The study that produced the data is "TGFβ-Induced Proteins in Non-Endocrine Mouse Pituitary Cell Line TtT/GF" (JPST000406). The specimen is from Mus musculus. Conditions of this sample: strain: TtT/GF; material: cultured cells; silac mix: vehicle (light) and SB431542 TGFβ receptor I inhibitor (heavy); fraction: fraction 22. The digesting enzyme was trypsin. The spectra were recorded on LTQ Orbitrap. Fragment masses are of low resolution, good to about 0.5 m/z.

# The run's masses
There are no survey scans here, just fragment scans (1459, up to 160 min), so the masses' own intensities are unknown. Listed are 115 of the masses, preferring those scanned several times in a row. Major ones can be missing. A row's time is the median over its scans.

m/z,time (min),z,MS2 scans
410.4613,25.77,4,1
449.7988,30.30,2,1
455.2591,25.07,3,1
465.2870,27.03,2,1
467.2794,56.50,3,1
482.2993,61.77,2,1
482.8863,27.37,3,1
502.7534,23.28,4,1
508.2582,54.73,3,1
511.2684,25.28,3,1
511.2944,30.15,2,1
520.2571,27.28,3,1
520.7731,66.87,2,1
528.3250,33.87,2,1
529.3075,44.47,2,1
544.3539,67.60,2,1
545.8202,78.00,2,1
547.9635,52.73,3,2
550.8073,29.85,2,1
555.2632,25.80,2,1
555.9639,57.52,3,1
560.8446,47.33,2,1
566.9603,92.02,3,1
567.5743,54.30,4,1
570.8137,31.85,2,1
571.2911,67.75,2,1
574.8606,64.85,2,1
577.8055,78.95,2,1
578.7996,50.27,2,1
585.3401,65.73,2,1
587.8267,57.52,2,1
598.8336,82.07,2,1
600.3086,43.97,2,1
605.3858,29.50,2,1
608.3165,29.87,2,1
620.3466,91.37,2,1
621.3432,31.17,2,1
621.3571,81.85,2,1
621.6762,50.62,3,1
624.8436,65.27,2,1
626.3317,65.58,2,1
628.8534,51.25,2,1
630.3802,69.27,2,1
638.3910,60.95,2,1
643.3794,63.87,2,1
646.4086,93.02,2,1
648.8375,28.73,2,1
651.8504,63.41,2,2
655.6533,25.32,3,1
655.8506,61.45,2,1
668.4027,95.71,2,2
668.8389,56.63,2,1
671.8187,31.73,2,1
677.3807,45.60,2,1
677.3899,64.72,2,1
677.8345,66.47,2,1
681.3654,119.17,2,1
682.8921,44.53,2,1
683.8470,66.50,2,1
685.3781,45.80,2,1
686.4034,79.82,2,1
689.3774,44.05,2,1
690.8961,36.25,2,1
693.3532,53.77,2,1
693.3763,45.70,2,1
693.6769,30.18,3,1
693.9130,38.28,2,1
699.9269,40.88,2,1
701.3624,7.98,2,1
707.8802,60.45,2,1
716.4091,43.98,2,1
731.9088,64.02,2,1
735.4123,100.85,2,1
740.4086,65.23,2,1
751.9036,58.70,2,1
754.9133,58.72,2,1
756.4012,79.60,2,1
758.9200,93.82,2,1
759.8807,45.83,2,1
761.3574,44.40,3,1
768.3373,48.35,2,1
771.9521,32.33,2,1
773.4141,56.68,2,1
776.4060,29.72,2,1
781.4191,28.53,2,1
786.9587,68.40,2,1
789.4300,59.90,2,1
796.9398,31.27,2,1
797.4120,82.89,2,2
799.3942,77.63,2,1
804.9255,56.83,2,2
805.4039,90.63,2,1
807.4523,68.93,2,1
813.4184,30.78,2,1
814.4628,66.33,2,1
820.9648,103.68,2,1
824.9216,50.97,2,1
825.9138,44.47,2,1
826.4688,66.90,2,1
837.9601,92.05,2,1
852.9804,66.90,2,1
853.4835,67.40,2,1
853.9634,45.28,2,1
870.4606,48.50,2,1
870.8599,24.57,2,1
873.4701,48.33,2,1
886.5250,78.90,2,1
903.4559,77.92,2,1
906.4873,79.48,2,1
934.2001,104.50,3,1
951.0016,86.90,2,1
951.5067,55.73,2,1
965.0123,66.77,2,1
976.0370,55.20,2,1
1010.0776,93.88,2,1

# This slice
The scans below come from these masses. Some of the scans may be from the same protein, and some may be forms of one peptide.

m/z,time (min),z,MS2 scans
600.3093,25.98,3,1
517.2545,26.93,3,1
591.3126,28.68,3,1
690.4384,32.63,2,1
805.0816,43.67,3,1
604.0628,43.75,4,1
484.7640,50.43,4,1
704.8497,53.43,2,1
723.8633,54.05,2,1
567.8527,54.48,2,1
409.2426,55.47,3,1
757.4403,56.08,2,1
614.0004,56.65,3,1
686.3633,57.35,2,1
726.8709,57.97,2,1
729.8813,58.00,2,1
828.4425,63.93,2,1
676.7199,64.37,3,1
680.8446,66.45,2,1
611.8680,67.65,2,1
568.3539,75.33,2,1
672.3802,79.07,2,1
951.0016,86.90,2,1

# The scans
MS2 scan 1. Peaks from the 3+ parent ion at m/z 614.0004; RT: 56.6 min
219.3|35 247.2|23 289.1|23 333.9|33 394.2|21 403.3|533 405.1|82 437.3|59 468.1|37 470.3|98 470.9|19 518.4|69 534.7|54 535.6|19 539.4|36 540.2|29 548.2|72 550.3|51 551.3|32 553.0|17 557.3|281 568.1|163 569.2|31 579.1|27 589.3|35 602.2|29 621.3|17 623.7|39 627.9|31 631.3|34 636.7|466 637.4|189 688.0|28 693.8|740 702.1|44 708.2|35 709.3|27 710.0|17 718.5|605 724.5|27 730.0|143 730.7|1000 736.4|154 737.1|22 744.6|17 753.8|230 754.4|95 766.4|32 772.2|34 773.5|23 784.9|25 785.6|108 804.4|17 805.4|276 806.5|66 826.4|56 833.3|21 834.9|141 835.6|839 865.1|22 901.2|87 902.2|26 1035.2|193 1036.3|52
Putative peptide: GIYAYGFEK[Label:13C(6)]PSAIQQR[Label:13C(6)]
Probability correct: 99%
Other contenders: none in contention
Protein: Eukaryotic initiation factor 4A-I (Eif4a1, P60843) (or a close relative)
Assigned peaks: y7++ (403.3); b4 (405.1); y3 (437.3); y8++ (470.3); b9++ (518.4); y9++ (534.7); y4 (550.3); y14+++ (557.3); b5 (568.1); b5 iso1 (569.2); y5 (621.3); y11++ (636.7); b13-NH3++ or b13-H2O++ (693.8); y6 (708.2); y12++ (718.5); y13++ (753.8); b14++ (766.4); b7 (772.2); y7 (805.4); y7 iso1 (806.5); y14++ (835.6); b8 (901.2); b8 iso1 (902.2)

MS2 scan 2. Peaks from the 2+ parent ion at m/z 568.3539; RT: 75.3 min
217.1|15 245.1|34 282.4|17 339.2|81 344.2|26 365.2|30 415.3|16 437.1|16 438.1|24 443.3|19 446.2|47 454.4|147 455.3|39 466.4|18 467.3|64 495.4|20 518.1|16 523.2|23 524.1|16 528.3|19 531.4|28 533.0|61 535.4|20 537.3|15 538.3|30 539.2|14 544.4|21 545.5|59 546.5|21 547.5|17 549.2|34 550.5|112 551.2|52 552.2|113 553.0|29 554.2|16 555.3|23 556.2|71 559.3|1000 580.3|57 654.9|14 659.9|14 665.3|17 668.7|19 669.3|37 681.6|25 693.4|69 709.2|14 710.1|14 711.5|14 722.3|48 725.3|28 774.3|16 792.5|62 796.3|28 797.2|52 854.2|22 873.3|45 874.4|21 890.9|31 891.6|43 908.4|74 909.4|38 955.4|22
Putative peptide: MLVVLLQGTR[Label:13C(6)]
Probability correct: 99%
Other contenders: none in contention
Protein: Annexin A6 (Anxa6, P14824)
Assigned peaks: b2 (245.1); y3 (339.2); b3 (344.2); y4 (467.3); b5-H2O (538.3); b5-H2O iso1 (539.2); prec-H2O++ (559.3); y5 (580.3); b6 (669.3); y6 (693.4); y7 (792.5); y8 (891.6)

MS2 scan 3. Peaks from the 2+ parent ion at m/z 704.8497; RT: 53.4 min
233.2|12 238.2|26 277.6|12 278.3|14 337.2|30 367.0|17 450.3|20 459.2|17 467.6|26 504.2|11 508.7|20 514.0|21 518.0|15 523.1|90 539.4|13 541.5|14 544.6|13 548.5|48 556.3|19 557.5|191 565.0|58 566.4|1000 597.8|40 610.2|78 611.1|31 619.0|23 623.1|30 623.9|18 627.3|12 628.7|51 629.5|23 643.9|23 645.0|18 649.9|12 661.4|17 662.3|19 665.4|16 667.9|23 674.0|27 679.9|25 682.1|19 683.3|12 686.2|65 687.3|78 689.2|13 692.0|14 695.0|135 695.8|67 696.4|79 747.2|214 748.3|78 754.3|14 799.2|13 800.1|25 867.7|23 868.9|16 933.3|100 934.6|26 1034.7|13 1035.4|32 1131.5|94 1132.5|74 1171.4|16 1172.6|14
Putative peptide: YNPTWHC[Carbamidomethyl]IVGR[Label:13C(6)]
Probability correct: 99%
Other contenders: none in contention
Protein: Dynein light chain 1, cytoplasmic (Dynll1, P63168) (or a close relative)
Assigned peaks: y2 (238.2); y3 (337.2); y9-H2O++ (557.5); y9++ (566.4); y5 (610.2); y5 iso1 (611.1); y10++ (623.1); y6 (747.2); y6 iso1 (748.3); y7 (933.3); y9 (1131.5); y9 iso1 (1132.5)

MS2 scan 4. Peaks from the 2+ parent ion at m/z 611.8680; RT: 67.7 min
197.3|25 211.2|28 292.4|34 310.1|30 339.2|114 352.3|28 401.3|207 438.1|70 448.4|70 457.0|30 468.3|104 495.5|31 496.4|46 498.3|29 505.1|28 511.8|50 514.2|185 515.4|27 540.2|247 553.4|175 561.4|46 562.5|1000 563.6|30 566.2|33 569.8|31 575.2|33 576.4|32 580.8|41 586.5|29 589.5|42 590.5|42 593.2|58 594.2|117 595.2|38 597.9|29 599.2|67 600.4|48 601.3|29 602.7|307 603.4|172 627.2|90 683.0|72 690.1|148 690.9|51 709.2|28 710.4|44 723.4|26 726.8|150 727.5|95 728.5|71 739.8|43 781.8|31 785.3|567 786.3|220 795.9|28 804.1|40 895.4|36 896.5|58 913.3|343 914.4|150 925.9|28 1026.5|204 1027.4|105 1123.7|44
Putative peptide: VPLQGTLLGYR[Label:13C(6)]
Probability correct: 99%
Other contenders: none in contention
Protein: Tyrosine-protein kinase receptor UFO (Axl, Q00993)
Assigned peaks: b3 (310.1); y3 (401.3); b4 (438.1); y4 (514.2); y4 iso1 (515.4); y10-H2O++ (553.4); y10++ (562.5); prec-H2O++ (602.7); y5 (627.2); b7 (709.2); y6-H2O (710.4); y7 (785.3); y7 iso1 (786.3); y8-H2O (895.4); y8 (913.3); y8 iso1 (914.4); y9 (1026.5); y9 iso1 (1027.4); y10 (1123.7)

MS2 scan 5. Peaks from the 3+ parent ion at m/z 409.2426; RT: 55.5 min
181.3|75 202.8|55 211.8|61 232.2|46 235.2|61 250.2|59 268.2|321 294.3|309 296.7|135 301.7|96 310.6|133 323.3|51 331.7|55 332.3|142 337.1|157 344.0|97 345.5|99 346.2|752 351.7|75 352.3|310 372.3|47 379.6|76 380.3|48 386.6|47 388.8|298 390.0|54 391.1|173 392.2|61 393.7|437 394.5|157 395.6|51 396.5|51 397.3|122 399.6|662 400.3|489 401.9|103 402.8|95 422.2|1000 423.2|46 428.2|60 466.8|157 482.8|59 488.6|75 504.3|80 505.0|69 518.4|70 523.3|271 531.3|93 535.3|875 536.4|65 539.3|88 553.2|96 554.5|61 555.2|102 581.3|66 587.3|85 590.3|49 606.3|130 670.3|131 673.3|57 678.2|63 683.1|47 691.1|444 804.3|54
Putative peptide: DK[Label:13C(6)]WSPALQIR[Label:13C(6)]
Probability correct: 99%
Other contenders: none in contention
Protein: Ubiquitin-conjugating enzyme E2 N (Ube2n, P61089)
Assigned peaks: y1 (181.3); b2 (250.2); y4++ (268.2); y2 (294.3); b5-H2O++ (301.7); b5++ (310.6); b6-H2O++ (337.1); b6++ (346.2); y6++ (352.3); b7-H2O++ (393.7); y3 (422.2); y3 iso1 (423.2); b8++ (466.8); b4 or b9++ (523.3); y4 (535.3); y4 iso1 (536.4); y5 (606.3); b6 (691.1); b7 (804.3)

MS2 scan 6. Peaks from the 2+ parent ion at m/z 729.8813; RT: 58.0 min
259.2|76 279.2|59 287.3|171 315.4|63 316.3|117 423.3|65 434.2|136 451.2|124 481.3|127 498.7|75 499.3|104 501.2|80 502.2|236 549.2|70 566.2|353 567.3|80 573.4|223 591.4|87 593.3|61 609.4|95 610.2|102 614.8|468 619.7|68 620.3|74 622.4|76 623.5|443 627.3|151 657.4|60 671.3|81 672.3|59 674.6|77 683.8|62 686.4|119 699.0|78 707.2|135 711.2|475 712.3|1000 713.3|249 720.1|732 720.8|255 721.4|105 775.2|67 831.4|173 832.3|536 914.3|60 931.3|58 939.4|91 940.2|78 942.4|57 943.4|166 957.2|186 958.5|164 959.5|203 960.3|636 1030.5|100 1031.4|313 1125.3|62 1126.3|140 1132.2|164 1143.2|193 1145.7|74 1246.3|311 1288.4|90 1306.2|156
Putative peptide: IVNTAQGC[Carbamidomethyl]LWYK[Label:13C(6)]
Probability correct: 99%
Other contenders: none in contention
Protein: Nardilysin (Nrdc, Q8BHG1)
Assigned peaks: b5 (499.3); y3 (502.2); b6-NH3 (610.2); y10++ (623.5); b6 (627.3); prec-H2O++ (720.8); y5 (775.2); y6 (832.3); b9-H2O (939.4); y7-H2O (942.4); b9 (957.2); y7 (960.3); y8 (1031.4); b10-H2O (1125.3); b10-NH3 (1126.3); y9 (1132.2); b10 (1143.2); y10 (1246.3); b11-H2O (1288.4)

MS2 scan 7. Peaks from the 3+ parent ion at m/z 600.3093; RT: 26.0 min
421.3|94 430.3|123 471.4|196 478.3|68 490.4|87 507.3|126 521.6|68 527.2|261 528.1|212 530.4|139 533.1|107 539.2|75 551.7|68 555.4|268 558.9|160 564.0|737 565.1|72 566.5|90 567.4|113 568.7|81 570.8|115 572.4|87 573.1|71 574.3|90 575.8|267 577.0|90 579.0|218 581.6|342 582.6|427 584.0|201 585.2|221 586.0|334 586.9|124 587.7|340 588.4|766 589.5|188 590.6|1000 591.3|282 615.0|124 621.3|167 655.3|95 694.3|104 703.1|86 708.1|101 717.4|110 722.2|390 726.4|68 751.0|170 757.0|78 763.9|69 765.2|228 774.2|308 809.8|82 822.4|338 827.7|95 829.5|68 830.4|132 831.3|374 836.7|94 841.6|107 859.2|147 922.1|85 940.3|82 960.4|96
Putative peptide: HNNC[Carbamidomethyl]VTLTHTNQVVR[Label:13C(6)]
Probability correct: 99%
Other contenders: none in contention
Protein: von Willebrand factor A domain-containing protein 8 (Vwa8, Q8CC88)
Assigned peaks: y7++ (430.3); y4 (507.3); b9++ (539.2); y10++ (587.7); y5 (621.3); y12++ (717.4); y6 (722.2); b6 (726.4); y13++ (774.2); y14++ (831.3); b8 (940.3); y8 (960.4)

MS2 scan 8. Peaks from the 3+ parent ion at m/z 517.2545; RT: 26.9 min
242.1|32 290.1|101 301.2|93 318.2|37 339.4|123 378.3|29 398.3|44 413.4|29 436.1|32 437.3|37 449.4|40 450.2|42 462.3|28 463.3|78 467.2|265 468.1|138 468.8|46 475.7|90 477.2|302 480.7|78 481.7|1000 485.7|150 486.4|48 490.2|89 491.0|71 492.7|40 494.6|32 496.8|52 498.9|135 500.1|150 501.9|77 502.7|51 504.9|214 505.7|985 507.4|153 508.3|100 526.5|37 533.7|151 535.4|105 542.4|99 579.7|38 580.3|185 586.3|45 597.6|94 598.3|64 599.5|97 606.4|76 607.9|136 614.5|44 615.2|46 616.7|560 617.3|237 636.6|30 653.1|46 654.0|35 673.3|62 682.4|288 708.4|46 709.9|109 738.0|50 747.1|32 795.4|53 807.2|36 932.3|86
Putative peptide: WMYHHSQLQGTR[Label:13C(6)]
Probability correct: 99%
Other contenders: none in contention
Protein: Aflatoxin B1 aldehyde reductase member 2 (Akr7a2, Q8CG76)
Assigned peaks: a2 (290.1); b2 (318.2); y3 (339.4); y7++ (398.3); y4 or y8++ (467.2); b7-H2O++ or b7-NH3++ (477.2); b7++ (485.7); y9++ (535.4); b8++ (542.4); y5 (580.3); b9-H2O++ (597.6); b9++ (606.4); y10-H2O++ (607.9); y10++ (616.7); y11++ (682.4); y6 (708.4); y7 (795.4); y8 (932.3)

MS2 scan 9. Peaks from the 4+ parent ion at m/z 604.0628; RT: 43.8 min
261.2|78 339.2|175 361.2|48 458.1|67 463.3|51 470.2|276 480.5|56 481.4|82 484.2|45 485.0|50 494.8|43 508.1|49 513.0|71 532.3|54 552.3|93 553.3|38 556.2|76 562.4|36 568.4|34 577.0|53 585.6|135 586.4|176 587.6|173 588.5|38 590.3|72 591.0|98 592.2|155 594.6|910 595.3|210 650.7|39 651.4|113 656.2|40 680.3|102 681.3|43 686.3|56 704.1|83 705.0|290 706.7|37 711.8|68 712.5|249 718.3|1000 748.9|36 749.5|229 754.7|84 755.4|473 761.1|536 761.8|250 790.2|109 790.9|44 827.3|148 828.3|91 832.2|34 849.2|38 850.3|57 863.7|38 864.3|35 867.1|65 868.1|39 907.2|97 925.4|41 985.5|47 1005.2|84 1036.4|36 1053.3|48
Putative peptide: METTHSFGNPSISVSTQQPPK[Label:13C(6)]K[Label:13C(6)]
Probability correct: 99%
Other contenders: none in contention
Protein: Lipoma-preferred partner homolog (Lpp, Q8BFW7)
Assigned peaks: b2 (261.2); y4 (481.4); b11-H2O++ (586.4); y18+++ (651.4); y13++ (705.0); y20+++ (718.3); b21+++ (754.7); y14++ or y21+++ (761.8); y8 (925.4); b9 (1005.2)

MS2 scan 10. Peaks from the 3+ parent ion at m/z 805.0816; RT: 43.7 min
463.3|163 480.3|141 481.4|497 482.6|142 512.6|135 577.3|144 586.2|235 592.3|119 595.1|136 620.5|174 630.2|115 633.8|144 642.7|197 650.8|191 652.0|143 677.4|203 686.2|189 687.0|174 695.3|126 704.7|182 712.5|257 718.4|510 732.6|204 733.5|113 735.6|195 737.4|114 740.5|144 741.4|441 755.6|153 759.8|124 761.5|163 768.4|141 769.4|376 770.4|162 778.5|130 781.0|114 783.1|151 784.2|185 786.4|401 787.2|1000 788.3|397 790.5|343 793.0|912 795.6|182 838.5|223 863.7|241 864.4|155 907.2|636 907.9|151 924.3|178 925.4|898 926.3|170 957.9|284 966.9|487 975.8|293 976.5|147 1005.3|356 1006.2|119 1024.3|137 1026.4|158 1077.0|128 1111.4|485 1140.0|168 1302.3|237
The same neutral mass as scan 9, at another charge and at about the same time. Recurring here: that scan's b9, y4, y8, y13++ and y20+++.
Putative peptide: METTHSFGNPSISVSTQQPPK[Label:13C(6)]K[Label:13C(6)]
Probability correct: 99%
Other contenders: none in contention
Protein: Lipoma-preferred partner homolog (Lpp, Q8BFW7)
Assigned peaks: y4 (481.4); y5-NH3 (592.3); b11++ (595.1); b13++ (695.3); y13++ (704.7); y20+++ (718.4); y6 (737.4); y15++ (790.5); y7 (838.5); y16++ (863.7); y17++ (907.2); y8 (925.4); y8 iso1 (926.3); b18-H2O++ (957.9); b18++ (966.9); b9 (1005.3); b9 iso1 (1006.2); y19++ (1026.4); y20++ (1077.0); y10 (1111.4); b12 (1302.3)

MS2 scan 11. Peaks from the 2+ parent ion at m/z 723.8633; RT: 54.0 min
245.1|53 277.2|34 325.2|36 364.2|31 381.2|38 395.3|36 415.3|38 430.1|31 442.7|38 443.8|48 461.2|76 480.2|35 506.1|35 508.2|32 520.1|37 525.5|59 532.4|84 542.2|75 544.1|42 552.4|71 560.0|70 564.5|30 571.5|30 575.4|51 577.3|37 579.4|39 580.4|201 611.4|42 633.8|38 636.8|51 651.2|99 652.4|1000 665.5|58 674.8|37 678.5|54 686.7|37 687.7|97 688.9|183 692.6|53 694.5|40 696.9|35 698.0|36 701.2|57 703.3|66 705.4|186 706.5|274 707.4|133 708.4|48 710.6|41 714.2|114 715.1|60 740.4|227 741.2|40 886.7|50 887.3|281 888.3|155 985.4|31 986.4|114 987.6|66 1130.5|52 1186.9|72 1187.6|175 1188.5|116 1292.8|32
Putative peptide: VC[Carbamidomethyl]GGSVFPAAGAGYK[Label:13C(6)]
Probability correct: 85%
Other contenders: none of these (15%)
Protein: Inositol polyphosphate 1-phosphatase (Inpp1, P49442)
Assigned peaks: b5 (461.2); a6 (532.4); b6-H2O (542.2); y8 (740.4); y9 (887.3); y9 iso1 (888.3); b11-H2O (985.4); y10 (986.4); y10 iso1 (987.6); y12 (1130.5); y13 (1187.6); y13 iso1 (1188.5)

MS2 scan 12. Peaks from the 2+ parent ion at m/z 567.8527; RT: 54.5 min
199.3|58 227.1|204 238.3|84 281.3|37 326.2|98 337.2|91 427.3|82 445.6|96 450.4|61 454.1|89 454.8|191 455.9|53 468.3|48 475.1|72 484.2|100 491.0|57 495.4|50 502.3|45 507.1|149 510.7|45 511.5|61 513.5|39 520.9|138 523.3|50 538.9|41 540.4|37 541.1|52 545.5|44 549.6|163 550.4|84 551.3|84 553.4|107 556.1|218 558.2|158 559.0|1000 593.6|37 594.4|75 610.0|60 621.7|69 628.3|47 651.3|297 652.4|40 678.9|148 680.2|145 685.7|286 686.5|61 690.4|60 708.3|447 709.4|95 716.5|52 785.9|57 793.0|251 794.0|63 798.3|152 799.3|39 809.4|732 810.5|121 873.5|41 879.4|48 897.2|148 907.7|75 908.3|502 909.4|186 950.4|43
Putative peptide: ILVTGGSGLVGR[Label:13C(6)]
Probability correct: 99%
Other contenders: none in contention
Protein: GDP-L-fucose synthase (Gfus, P23591)
Assigned peaks: b2 (227.1); y2 (238.3); b3 (326.2); y3 (337.2); b4 (427.3); y4 (450.4); y10++ (454.8); b5 (484.2); y5 (507.1); b6-H2O (523.3); b6 (541.1); prec-H2O++ (559.0); y6 (594.4); b7 (628.3); y7 (651.3); y7 iso1 (652.4); y8-H2O (690.4); y8 (708.3); y8 iso1 (709.4); b9 (798.3); b9 iso1 (799.3); y9 (809.4); y9 iso1 (810.5); b10-H2O (879.4); b10 (897.2); y10 (908.3); y10 iso1 (909.4)

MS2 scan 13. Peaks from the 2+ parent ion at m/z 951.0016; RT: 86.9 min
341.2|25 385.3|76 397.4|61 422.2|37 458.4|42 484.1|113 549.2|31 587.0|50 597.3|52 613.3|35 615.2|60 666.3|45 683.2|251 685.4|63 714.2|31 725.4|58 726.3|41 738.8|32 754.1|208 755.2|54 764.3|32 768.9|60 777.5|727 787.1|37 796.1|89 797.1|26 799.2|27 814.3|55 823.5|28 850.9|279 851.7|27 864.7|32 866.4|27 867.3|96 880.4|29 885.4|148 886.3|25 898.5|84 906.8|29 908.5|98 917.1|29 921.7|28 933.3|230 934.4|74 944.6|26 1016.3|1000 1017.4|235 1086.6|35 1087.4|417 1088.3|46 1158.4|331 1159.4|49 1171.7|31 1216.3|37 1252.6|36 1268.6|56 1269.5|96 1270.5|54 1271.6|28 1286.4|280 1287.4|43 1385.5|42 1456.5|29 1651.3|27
Putative peptide: ISFPAVQAAPSFSNSFPK[Label:13C(6)]
Probability correct: 99%
Other contenders: none in contention
Protein: Tryptophan--tRNA ligase, cytoplasmic (Wars1, P32921)
Assigned peaks: y4 (484.1); b6-H2O (597.3); b6 (615.2); b7-H2O (725.4); y15++ (777.5); y16++ (850.9); b9-H2O (867.3); b9 (885.4); b9 iso1 (886.3); y9 (1016.3); y9 iso1 (1017.4); y10 (1087.4); y10 iso1 (1088.3); y11 (1158.4); y11 iso1 (1159.4); b12 (1216.3); y12-H2O (1268.6); y12-NH3 (1269.5); y12-NH3 iso1 (1270.5); y12 (1286.4); y12 iso1 (1287.4); y13 (1385.5); y14 (1456.5)

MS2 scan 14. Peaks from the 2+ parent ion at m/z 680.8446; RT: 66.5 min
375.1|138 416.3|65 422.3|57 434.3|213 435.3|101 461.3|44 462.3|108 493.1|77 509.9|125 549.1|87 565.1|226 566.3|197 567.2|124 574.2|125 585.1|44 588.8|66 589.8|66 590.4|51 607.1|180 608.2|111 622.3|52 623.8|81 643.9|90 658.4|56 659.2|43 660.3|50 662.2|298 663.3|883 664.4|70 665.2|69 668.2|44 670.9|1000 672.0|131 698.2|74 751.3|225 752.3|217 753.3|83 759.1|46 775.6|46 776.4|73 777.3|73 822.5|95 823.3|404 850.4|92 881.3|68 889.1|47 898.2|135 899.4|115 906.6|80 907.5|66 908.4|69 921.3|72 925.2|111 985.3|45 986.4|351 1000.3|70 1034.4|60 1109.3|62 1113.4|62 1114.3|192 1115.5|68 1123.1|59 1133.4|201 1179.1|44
Putative peptide: INFYC[Carbamidomethyl]PGSALGR[Label:13C(6)]
Probability correct: 99%
Other contenders: none in contention
Protein: FACT complex subunit SPT16 (Supt16h, Q920B9)
Assigned peaks: b3 (375.1); y4 (422.3); y7 (663.3); y7 iso1 (664.4); b5 (698.2); y8 (823.3); b8-H2O (921.3); y9 (986.4); y10 (1133.4)

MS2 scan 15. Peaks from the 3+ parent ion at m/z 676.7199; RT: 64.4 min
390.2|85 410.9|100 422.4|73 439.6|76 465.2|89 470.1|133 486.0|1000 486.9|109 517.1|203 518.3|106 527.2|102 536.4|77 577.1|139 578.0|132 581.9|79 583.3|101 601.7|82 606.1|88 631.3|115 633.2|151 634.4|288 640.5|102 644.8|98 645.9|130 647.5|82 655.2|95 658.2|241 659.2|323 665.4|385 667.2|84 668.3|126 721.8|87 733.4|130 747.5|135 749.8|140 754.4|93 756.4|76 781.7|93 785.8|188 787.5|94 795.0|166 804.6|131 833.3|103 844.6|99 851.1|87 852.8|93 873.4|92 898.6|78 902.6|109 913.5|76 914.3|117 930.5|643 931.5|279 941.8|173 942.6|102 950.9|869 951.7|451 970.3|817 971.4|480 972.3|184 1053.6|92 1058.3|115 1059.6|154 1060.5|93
Putative peptide: KPVDTYLLKPSGPDGLLSK
Probability correct: 45%
Other contenders: none of these (55%)
Assigned peaks: y10++ (486.0); y5 (517.1); y12++ (606.1); b14++ (756.4); y15++ (795.0); y9 (873.4); b8-NH3 (913.5); b8 (930.5); b8 iso1 (931.5); y18++ (950.9); y10 (970.3); y10 iso1 (971.4)

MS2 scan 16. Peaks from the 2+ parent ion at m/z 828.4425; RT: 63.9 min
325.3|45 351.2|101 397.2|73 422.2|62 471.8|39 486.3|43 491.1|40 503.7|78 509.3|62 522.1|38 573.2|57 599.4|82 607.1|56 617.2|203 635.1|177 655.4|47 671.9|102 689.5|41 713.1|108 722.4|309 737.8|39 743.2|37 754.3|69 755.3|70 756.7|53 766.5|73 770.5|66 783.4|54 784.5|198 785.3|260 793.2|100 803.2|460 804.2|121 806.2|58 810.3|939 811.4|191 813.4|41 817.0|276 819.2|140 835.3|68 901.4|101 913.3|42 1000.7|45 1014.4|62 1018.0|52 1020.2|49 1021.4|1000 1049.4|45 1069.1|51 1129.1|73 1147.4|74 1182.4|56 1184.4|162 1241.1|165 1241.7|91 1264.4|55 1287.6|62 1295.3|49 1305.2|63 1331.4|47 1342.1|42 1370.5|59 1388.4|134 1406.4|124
Putative peptide: VLTTGYWPTQSATPK[Label:13C(6)]
Probability correct: 99%
Other contenders: none in contention
Protein: Cullin-3 (Cul3, Q9JLV5)
Assigned peaks: y3 (351.2); b4-H2O (397.2); y4 (422.2); y5-H2O (491.1); y5 (509.3); a6 (607.1); b6-H2O (617.2); b6 (635.1); y12++ (671.9); y13++ (722.4); a7 (793.2); b7-H2O (803.2); b7-H2O iso1 (804.2); prec-H2O++ (819.2); y8 (835.3); y9 (1021.4); b10 (1147.4); y10 (1184.4); y11 (1241.7); b12-H2O (1287.6); b13-H2O (1388.4); b13 (1406.4)

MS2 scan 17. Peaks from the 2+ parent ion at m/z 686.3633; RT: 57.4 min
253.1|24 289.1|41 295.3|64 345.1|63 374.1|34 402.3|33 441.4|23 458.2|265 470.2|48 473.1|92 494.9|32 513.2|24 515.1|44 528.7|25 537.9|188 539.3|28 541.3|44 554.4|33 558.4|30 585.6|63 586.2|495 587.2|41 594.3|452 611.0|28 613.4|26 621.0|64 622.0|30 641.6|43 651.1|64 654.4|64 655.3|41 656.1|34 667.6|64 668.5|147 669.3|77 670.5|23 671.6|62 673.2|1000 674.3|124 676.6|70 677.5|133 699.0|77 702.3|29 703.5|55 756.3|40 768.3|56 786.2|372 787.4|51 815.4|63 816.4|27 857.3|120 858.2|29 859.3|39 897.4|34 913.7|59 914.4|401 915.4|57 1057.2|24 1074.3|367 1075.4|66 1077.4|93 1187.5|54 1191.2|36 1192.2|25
Putative peptide: IAIC[Carbamidomethyl]GAISQYNR[Label:13C(6)]
Probability correct: 99%
Other contenders: none in contention
Protein: Prostaglandin reductase 1 (Ptgr1, Q91YR9)
Assigned peaks: y3 or b4 (458.2); b5 (515.1); y9++ (537.9); y4 or b6 (586.2); y10++ (594.3); y5 (673.2); y5 iso1 (674.3); prec-H2O++ (677.5); y6 (786.2); y6 iso1 (787.4); y7 (857.3); y7 iso1 (858.2); y8 (914.4); y8 iso1 (915.4); y9 (1074.3); y9 iso1 (1075.4); b10 (1077.4); y10 (1187.5)

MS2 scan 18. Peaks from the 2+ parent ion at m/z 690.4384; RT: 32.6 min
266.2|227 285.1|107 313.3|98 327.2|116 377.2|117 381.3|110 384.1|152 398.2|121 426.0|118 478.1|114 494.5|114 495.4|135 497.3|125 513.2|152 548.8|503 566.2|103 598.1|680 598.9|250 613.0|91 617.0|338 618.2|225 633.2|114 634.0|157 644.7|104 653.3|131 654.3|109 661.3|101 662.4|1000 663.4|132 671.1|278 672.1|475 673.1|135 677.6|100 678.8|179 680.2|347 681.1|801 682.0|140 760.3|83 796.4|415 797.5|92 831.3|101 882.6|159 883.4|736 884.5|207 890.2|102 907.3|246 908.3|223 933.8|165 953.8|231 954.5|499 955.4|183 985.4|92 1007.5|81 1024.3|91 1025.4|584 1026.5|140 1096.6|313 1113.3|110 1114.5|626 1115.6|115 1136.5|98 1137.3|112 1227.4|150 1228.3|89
Putative peptide: IAVAAASK[Label:13C(6)]PAVEIK[Label:13C(6)]
Probability correct: 99%
Other contenders: none in contention
Protein: Cellular retinoic acid-binding protein 2 (Crabp2, P22935)
Assigned peaks: y2 or b3-H2O (266.2); a4 (327.2); y3-H2O (377.2); a5 (398.2); b5 (426.0); y4 (494.5); b6 (497.3); y10++ (513.2); y11++ (548.8); b7-H2O (566.2); y12++ (598.1); y13++ (634.0); y6 (662.4); y6 iso1 (663.4); prec-H2O++ (681.1); y7 (796.4); y7 iso1 (797.5); y8 (883.4); y8 iso1 (884.5); y9 (954.5); y9 iso1 (955.4); b11 (985.4); y10-H2O (1007.5); y10 (1025.4); y10 iso1 (1026.5); y11 (1096.6); b12 (1114.5); b12 iso1 (1115.6)

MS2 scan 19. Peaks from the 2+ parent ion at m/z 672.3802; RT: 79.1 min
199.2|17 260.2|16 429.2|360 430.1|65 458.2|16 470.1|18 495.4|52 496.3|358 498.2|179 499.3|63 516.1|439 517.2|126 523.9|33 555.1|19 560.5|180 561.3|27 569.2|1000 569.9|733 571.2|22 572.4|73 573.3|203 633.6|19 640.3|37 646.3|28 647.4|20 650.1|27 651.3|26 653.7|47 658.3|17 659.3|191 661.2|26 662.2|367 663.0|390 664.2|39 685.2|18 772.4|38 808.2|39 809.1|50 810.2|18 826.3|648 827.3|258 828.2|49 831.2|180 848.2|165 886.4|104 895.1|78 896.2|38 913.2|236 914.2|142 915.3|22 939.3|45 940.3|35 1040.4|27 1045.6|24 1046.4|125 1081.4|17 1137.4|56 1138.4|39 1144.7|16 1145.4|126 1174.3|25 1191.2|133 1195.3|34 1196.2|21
Putative peptide: VVVC[Carbamidomethyl]NLYPFVK[Label:13C(6)]
Probability correct: 99%
Other contenders: none in contention
Protein: Bifunctional purine biosynthesis protein ATIC (Atic, Q9CWJ9)
Assigned peaks: y4 (496.3); y8++ (523.9); b5 (572.4); y9++ (573.3); y5 (659.3); prec-H2O++ (663.0); b6 (685.2); y6 (772.4); b7-NH3 (831.2); b7 (848.2); y7 (886.4); y8 (1046.4); y9 (1145.4); b10 (1191.2)

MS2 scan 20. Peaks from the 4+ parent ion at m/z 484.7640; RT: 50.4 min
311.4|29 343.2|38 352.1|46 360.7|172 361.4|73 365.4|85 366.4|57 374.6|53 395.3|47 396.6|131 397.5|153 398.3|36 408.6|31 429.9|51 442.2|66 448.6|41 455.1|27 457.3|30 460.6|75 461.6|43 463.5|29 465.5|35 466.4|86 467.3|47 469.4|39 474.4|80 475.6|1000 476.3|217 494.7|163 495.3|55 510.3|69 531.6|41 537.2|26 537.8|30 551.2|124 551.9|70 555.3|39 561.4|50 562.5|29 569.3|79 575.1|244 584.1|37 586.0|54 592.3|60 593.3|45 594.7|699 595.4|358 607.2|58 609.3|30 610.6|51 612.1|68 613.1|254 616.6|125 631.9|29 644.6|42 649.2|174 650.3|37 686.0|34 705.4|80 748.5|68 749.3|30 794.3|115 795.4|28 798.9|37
Putative peptide: VNIHGGAVSLGHPIGMSGAR[Label:13C(6)]
Probability correct: 99%
Other contenders: none in contention
Protein: Acetyl-CoA acetyltransferase, mitochondrial (Acat1, Q8QZT1)
Assigned peaks: y11++ (551.2); y18+++ (575.1); y12++ (594.7); y19+++ (613.1); b7 (649.2); b7 iso1 (650.3); b15++ (705.4); b8 (748.5); b8 iso1 (749.3); y8 (794.3); y8 iso1 (795.4)

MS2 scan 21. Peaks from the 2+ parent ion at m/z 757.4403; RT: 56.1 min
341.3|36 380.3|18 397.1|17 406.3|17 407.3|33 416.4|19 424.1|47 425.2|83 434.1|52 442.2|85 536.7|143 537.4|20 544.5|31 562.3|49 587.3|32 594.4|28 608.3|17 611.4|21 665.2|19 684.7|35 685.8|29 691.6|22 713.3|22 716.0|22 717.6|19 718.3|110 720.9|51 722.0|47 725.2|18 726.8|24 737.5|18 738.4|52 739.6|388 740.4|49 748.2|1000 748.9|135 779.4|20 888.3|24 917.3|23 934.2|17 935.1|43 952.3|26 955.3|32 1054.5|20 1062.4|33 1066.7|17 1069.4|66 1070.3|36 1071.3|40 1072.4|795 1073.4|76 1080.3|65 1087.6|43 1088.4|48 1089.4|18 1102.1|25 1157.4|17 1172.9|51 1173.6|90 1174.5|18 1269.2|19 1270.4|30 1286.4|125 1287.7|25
Putative peptide: QVLTPSGLGVQPSPK[Label:13C(6)]
Probability correct: 99%
Other contenders: none in contention
Protein: Kelch domain-containing protein 4 (Klhdc4, Q921I2)
Assigned peaks: b3 (341.3); b4-H2O (424.1); b4-NH3 (425.2); y4 (434.1); b4 (442.2); y11++ (536.7); y5 (562.3); y12++ (587.3); y7 (718.3); prec-H2O++ (748.2); b8-NH3 (779.4); y9 (888.3); b10 (952.3); y11-H2O (1054.5); b11-H2O (1062.4); y11 (1072.4); y11 iso1 (1073.4); b11 (1080.3); y12 (1173.6); y12 iso1 (1174.5); y13 (1286.4)

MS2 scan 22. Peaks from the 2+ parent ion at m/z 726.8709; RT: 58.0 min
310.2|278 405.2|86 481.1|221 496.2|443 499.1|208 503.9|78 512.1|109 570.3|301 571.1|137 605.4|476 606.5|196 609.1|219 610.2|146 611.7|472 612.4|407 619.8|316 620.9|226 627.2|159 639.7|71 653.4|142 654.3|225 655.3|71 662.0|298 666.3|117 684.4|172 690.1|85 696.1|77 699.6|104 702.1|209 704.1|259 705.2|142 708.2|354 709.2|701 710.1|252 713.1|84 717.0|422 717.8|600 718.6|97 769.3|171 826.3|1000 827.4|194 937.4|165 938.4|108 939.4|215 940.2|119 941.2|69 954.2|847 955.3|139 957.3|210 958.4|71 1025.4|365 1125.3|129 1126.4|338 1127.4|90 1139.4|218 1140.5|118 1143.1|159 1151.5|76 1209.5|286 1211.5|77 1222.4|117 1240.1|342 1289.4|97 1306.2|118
Against scan 6, the neutral mass is about 6.02 Da lighter. Recurring here: scan 6's b5, b6 and b9. Shifted by that mass: that scan's y3 to 496.2, y5 to 769.3, y6 to 826.3, y7 to 954.2, y8 to 1025.4.
Putative peptide: IVNTAQGC[Carbamidomethyl]LWYK
Probability correct: 99%
Other contenders: none in contention
Protein: Nardilysin (Nrdc, Q8BHG1)
Assigned peaks: y2 or b3-NH3 (310.2); b5-H2O (481.1); y3 (496.2); b5 (499.1); y4 or b6-H2O (609.1); b6 (627.2); b7-H2O (666.3); b7 (684.4); prec-H2O++ (717.8); y5 (769.3); y6 (826.3); y6 iso1 (827.4); y7-NH3 (937.4); y7-NH3 iso1 (938.4); b9-H2O (939.4); y7 (954.2); y7 iso1 (955.3); b9 (957.3); b9 iso1 (958.4); y8 (1025.4); y9 (1126.4); y9 iso1 (1127.4); y10-H2O (1222.4); y10 (1240.1); b11-NH3 (1289.4)

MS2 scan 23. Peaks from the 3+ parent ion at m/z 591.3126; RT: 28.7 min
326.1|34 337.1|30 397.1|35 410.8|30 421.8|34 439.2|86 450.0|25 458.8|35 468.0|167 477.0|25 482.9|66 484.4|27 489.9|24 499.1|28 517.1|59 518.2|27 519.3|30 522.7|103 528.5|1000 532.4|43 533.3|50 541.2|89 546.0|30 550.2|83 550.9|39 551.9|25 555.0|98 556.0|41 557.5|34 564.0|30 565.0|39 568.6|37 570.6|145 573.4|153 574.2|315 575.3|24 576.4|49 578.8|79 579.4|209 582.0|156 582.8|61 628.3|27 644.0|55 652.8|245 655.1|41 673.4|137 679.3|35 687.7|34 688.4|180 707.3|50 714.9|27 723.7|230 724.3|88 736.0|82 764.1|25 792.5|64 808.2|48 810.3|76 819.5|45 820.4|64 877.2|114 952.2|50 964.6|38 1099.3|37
Putative peptide: TSHAAPAATSGFVGAVGHK[Label:13C(6)]
Probability correct: 99%
Other contenders: none in contention
Protein: Peroxisomal multifunctional enzyme type 2 (Hsd17b4, P51660)
Assigned peaks: b3 (326.1); b4 (397.1); y9++ or b10-H2O++ (439.2); b5 or b11-H2O++ (468.0); y17+++ (528.5); y11++ (533.3); b12++ (550.2); y6 (574.2); y6 iso1 (575.3); b14++ (628.3); y14++ (652.8); y7 (673.4); y15++ (688.4); b8 (707.3); y16++ (723.7); y17++ (792.5); b18++ (810.3); y8 (820.4); y10 (964.6)

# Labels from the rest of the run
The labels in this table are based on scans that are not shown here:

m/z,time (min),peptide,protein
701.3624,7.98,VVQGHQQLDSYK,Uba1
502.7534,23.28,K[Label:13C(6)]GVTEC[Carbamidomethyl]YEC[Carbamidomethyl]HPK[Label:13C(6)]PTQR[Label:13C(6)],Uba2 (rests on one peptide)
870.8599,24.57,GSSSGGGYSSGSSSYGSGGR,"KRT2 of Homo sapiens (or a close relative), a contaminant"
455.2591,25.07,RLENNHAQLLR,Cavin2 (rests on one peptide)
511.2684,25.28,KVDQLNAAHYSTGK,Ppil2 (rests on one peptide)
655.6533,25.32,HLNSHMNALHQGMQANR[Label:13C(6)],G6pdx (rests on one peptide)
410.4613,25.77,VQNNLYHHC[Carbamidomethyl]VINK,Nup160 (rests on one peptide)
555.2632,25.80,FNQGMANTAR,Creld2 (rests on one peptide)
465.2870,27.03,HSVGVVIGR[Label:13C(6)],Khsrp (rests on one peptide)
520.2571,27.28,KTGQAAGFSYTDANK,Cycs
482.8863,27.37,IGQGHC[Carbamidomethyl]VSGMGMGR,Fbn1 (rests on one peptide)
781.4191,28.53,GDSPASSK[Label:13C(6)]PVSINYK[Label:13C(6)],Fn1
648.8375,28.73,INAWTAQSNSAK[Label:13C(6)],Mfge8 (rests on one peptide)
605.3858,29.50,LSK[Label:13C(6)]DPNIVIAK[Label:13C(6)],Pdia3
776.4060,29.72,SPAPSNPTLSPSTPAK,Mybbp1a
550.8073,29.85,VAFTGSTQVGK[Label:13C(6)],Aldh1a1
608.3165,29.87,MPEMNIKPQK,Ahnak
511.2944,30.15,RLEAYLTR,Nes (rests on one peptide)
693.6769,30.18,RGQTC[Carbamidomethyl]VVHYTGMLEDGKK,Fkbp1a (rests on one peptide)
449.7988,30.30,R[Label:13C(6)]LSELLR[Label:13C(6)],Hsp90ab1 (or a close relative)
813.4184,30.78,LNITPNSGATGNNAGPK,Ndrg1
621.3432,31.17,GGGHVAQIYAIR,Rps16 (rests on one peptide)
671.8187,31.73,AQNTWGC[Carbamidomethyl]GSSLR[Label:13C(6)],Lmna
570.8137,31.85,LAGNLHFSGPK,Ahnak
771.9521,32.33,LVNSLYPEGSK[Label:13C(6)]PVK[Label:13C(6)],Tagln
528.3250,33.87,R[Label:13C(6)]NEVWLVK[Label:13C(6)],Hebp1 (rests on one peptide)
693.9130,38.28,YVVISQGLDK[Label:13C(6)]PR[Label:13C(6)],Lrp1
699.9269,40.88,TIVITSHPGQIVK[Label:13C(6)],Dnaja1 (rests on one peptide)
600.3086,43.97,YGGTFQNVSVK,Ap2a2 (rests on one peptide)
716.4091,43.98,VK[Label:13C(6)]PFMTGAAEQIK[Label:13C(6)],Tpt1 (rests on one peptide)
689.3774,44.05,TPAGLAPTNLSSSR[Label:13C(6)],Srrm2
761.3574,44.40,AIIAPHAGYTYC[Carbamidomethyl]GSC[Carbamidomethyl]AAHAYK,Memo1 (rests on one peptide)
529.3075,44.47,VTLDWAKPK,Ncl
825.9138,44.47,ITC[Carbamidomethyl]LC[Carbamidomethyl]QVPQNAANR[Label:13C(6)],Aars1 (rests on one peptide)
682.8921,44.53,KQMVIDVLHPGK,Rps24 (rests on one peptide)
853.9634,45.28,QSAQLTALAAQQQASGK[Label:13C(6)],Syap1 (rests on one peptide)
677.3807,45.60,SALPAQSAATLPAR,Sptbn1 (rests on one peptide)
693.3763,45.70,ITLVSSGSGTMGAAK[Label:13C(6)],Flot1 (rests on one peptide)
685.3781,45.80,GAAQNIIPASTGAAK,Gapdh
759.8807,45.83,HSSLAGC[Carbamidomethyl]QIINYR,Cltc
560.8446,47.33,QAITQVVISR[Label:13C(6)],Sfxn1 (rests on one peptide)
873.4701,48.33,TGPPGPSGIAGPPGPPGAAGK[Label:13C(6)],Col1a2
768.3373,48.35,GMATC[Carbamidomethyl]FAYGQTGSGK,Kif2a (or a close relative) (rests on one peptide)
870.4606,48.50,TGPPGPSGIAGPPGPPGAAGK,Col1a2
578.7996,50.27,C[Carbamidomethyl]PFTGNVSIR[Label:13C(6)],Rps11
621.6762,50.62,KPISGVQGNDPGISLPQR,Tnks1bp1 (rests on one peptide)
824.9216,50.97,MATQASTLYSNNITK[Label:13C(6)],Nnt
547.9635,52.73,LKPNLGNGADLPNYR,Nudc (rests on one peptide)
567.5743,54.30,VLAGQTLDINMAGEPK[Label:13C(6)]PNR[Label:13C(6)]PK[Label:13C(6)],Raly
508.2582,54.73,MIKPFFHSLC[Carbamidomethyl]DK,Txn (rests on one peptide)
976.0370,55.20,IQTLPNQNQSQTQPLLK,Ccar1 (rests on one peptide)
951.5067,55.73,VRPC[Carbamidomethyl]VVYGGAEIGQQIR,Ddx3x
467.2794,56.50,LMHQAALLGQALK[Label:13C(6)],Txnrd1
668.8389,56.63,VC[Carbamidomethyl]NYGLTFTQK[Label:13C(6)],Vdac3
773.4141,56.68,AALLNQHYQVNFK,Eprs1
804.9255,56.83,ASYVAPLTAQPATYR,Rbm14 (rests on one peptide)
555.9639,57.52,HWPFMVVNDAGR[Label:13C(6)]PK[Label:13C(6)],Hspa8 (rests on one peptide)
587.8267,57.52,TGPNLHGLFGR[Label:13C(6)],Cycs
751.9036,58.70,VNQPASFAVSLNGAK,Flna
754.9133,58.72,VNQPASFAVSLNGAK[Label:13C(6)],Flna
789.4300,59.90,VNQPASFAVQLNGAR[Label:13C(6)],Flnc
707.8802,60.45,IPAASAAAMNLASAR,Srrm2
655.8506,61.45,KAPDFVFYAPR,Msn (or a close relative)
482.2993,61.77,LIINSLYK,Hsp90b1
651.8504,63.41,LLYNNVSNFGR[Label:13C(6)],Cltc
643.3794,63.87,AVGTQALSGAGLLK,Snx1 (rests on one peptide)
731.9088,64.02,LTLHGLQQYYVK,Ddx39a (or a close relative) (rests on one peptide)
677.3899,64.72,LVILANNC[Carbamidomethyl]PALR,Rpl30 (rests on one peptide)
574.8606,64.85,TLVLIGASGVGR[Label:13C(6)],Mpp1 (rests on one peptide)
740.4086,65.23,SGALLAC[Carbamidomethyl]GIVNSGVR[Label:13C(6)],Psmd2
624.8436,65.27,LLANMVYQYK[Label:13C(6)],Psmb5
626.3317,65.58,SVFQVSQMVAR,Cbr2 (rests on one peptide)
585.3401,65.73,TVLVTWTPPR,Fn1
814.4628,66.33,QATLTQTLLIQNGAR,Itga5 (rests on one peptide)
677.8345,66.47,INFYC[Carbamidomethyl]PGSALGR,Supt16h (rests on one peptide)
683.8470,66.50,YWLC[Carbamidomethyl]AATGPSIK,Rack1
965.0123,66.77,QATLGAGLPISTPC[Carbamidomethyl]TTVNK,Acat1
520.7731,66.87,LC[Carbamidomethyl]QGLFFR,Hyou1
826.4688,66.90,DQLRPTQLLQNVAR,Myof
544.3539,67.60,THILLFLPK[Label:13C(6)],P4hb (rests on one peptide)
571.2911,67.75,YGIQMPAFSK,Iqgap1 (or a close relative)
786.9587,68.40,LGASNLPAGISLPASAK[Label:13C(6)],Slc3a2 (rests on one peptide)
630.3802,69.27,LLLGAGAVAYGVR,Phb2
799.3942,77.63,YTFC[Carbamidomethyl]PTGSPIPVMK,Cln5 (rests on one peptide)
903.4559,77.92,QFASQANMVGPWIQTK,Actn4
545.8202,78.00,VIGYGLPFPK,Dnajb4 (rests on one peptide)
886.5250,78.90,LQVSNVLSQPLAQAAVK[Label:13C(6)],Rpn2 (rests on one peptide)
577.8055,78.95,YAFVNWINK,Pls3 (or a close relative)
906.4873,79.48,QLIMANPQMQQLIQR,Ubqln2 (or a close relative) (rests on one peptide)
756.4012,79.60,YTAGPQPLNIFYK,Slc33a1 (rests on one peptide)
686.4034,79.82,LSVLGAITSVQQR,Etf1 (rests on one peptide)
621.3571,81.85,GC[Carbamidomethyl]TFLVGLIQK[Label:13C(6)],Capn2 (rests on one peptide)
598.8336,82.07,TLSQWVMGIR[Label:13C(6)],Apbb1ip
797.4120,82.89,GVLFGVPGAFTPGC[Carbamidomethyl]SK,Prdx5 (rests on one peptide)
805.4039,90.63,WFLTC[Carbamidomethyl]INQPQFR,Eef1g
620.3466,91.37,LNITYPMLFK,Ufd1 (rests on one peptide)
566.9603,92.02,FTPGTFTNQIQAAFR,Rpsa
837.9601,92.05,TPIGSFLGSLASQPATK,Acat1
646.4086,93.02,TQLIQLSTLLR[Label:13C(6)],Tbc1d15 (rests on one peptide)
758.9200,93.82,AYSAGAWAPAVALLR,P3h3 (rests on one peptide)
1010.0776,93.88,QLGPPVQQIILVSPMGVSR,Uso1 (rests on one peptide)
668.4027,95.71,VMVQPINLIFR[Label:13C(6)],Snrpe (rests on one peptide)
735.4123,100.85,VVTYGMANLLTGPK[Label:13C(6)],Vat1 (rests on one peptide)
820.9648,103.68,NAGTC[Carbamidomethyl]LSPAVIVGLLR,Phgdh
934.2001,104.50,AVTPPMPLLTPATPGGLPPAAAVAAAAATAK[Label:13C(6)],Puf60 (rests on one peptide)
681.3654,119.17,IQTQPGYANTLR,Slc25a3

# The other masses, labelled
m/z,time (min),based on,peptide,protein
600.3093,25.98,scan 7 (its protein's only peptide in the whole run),HNNC[Carbamidomethyl]VTLTHTNQVVR[Label:13C(6)],Vwa8 (rests on one peptide)
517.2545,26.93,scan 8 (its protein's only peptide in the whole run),WMYHHSQLQGTR[Label:13C(6)],Akr7a2 (rests on one peptide)
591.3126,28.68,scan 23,TSHAAPAATSGFVGAVGHK[Label:13C(6)],Hsd17b4
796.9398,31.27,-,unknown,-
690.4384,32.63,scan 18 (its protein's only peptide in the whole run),IAVAAASK[Label:13C(6)]PAVEIK[Label:13C(6)],Crabp2 (rests on one peptide)
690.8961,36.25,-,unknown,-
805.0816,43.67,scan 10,METTHSFGNPSISVSTQQPPK[Label:13C(6)]K[Label:13C(6)],Lpp
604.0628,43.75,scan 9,METTHSFGNPSISVSTQQPPK[Label:13C(6)]K[Label:13C(6)],Lpp
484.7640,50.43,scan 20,VNIHGGAVSLGHPIGMSGAR[Label:13C(6)],Acat1
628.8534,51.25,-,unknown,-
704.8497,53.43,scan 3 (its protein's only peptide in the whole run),YNPTWHC[Carbamidomethyl]IVGR[Label:13C(6)],Dynll1 (or a close relative) (rests on one peptide)
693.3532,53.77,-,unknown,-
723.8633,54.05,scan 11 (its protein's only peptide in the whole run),VC[Carbamidomethyl]GGSVFPAAGAGYK[Label:13C(6)],Inpp1 (rests on one peptide)
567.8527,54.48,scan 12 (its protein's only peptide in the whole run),ILVTGGSGLVGR[Label:13C(6)],Gfus (rests on one peptide)
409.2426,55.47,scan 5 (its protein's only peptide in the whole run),DK[Label:13C(6)]WSPALQIR[Label:13C(6)],Ube2n (rests on one peptide)
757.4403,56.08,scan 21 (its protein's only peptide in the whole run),QVLTPSGLGVQPSPK[Label:13C(6)],Klhdc4 (rests on one peptide)
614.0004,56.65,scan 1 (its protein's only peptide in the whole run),GIYAYGFEK[Label:13C(6)]PSAIQQR[Label:13C(6)],Eif4a1 (or a close relative) (rests on one peptide)
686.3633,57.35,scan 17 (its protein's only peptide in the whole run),IAIC[Carbamidomethyl]GAISQYNR[Label:13C(6)],Ptgr1 (rests on one peptide)
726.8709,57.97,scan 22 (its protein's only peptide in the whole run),IVNTAQGC[Carbamidomethyl]LWYK,Nrdc (rests on one peptide)
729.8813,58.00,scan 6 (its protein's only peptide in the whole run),IVNTAQGC[Carbamidomethyl]LWYK[Label:13C(6)],Nrdc (rests on one peptide)
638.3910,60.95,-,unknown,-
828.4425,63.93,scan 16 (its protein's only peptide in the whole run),VLTTGYWPTQSATPK[Label:13C(6)],Cul3 (rests on one peptide)
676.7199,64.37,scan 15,KPVDTYLLKPSGPDGLLSK (only a guess),-
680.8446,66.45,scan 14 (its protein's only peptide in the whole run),INFYC[Carbamidomethyl]PGSALGR[Label:13C(6)],Supt16h (rests on one peptide)
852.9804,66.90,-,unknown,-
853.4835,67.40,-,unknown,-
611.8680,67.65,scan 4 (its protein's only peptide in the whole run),VPLQGTLLGYR[Label:13C(6)],Axl (rests on one peptide)
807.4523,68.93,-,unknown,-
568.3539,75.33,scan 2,MLVVLLQGTR[Label:13C(6)],Anxa6
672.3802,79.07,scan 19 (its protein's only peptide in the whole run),VVVC[Carbamidomethyl]NLYPFVK[Label:13C(6)],Atic (rests on one peptide)
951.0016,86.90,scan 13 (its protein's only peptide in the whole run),ISFPAVQAAPSFSNSFPK[Label:13C(6)],Wars1 (rests on one peptide)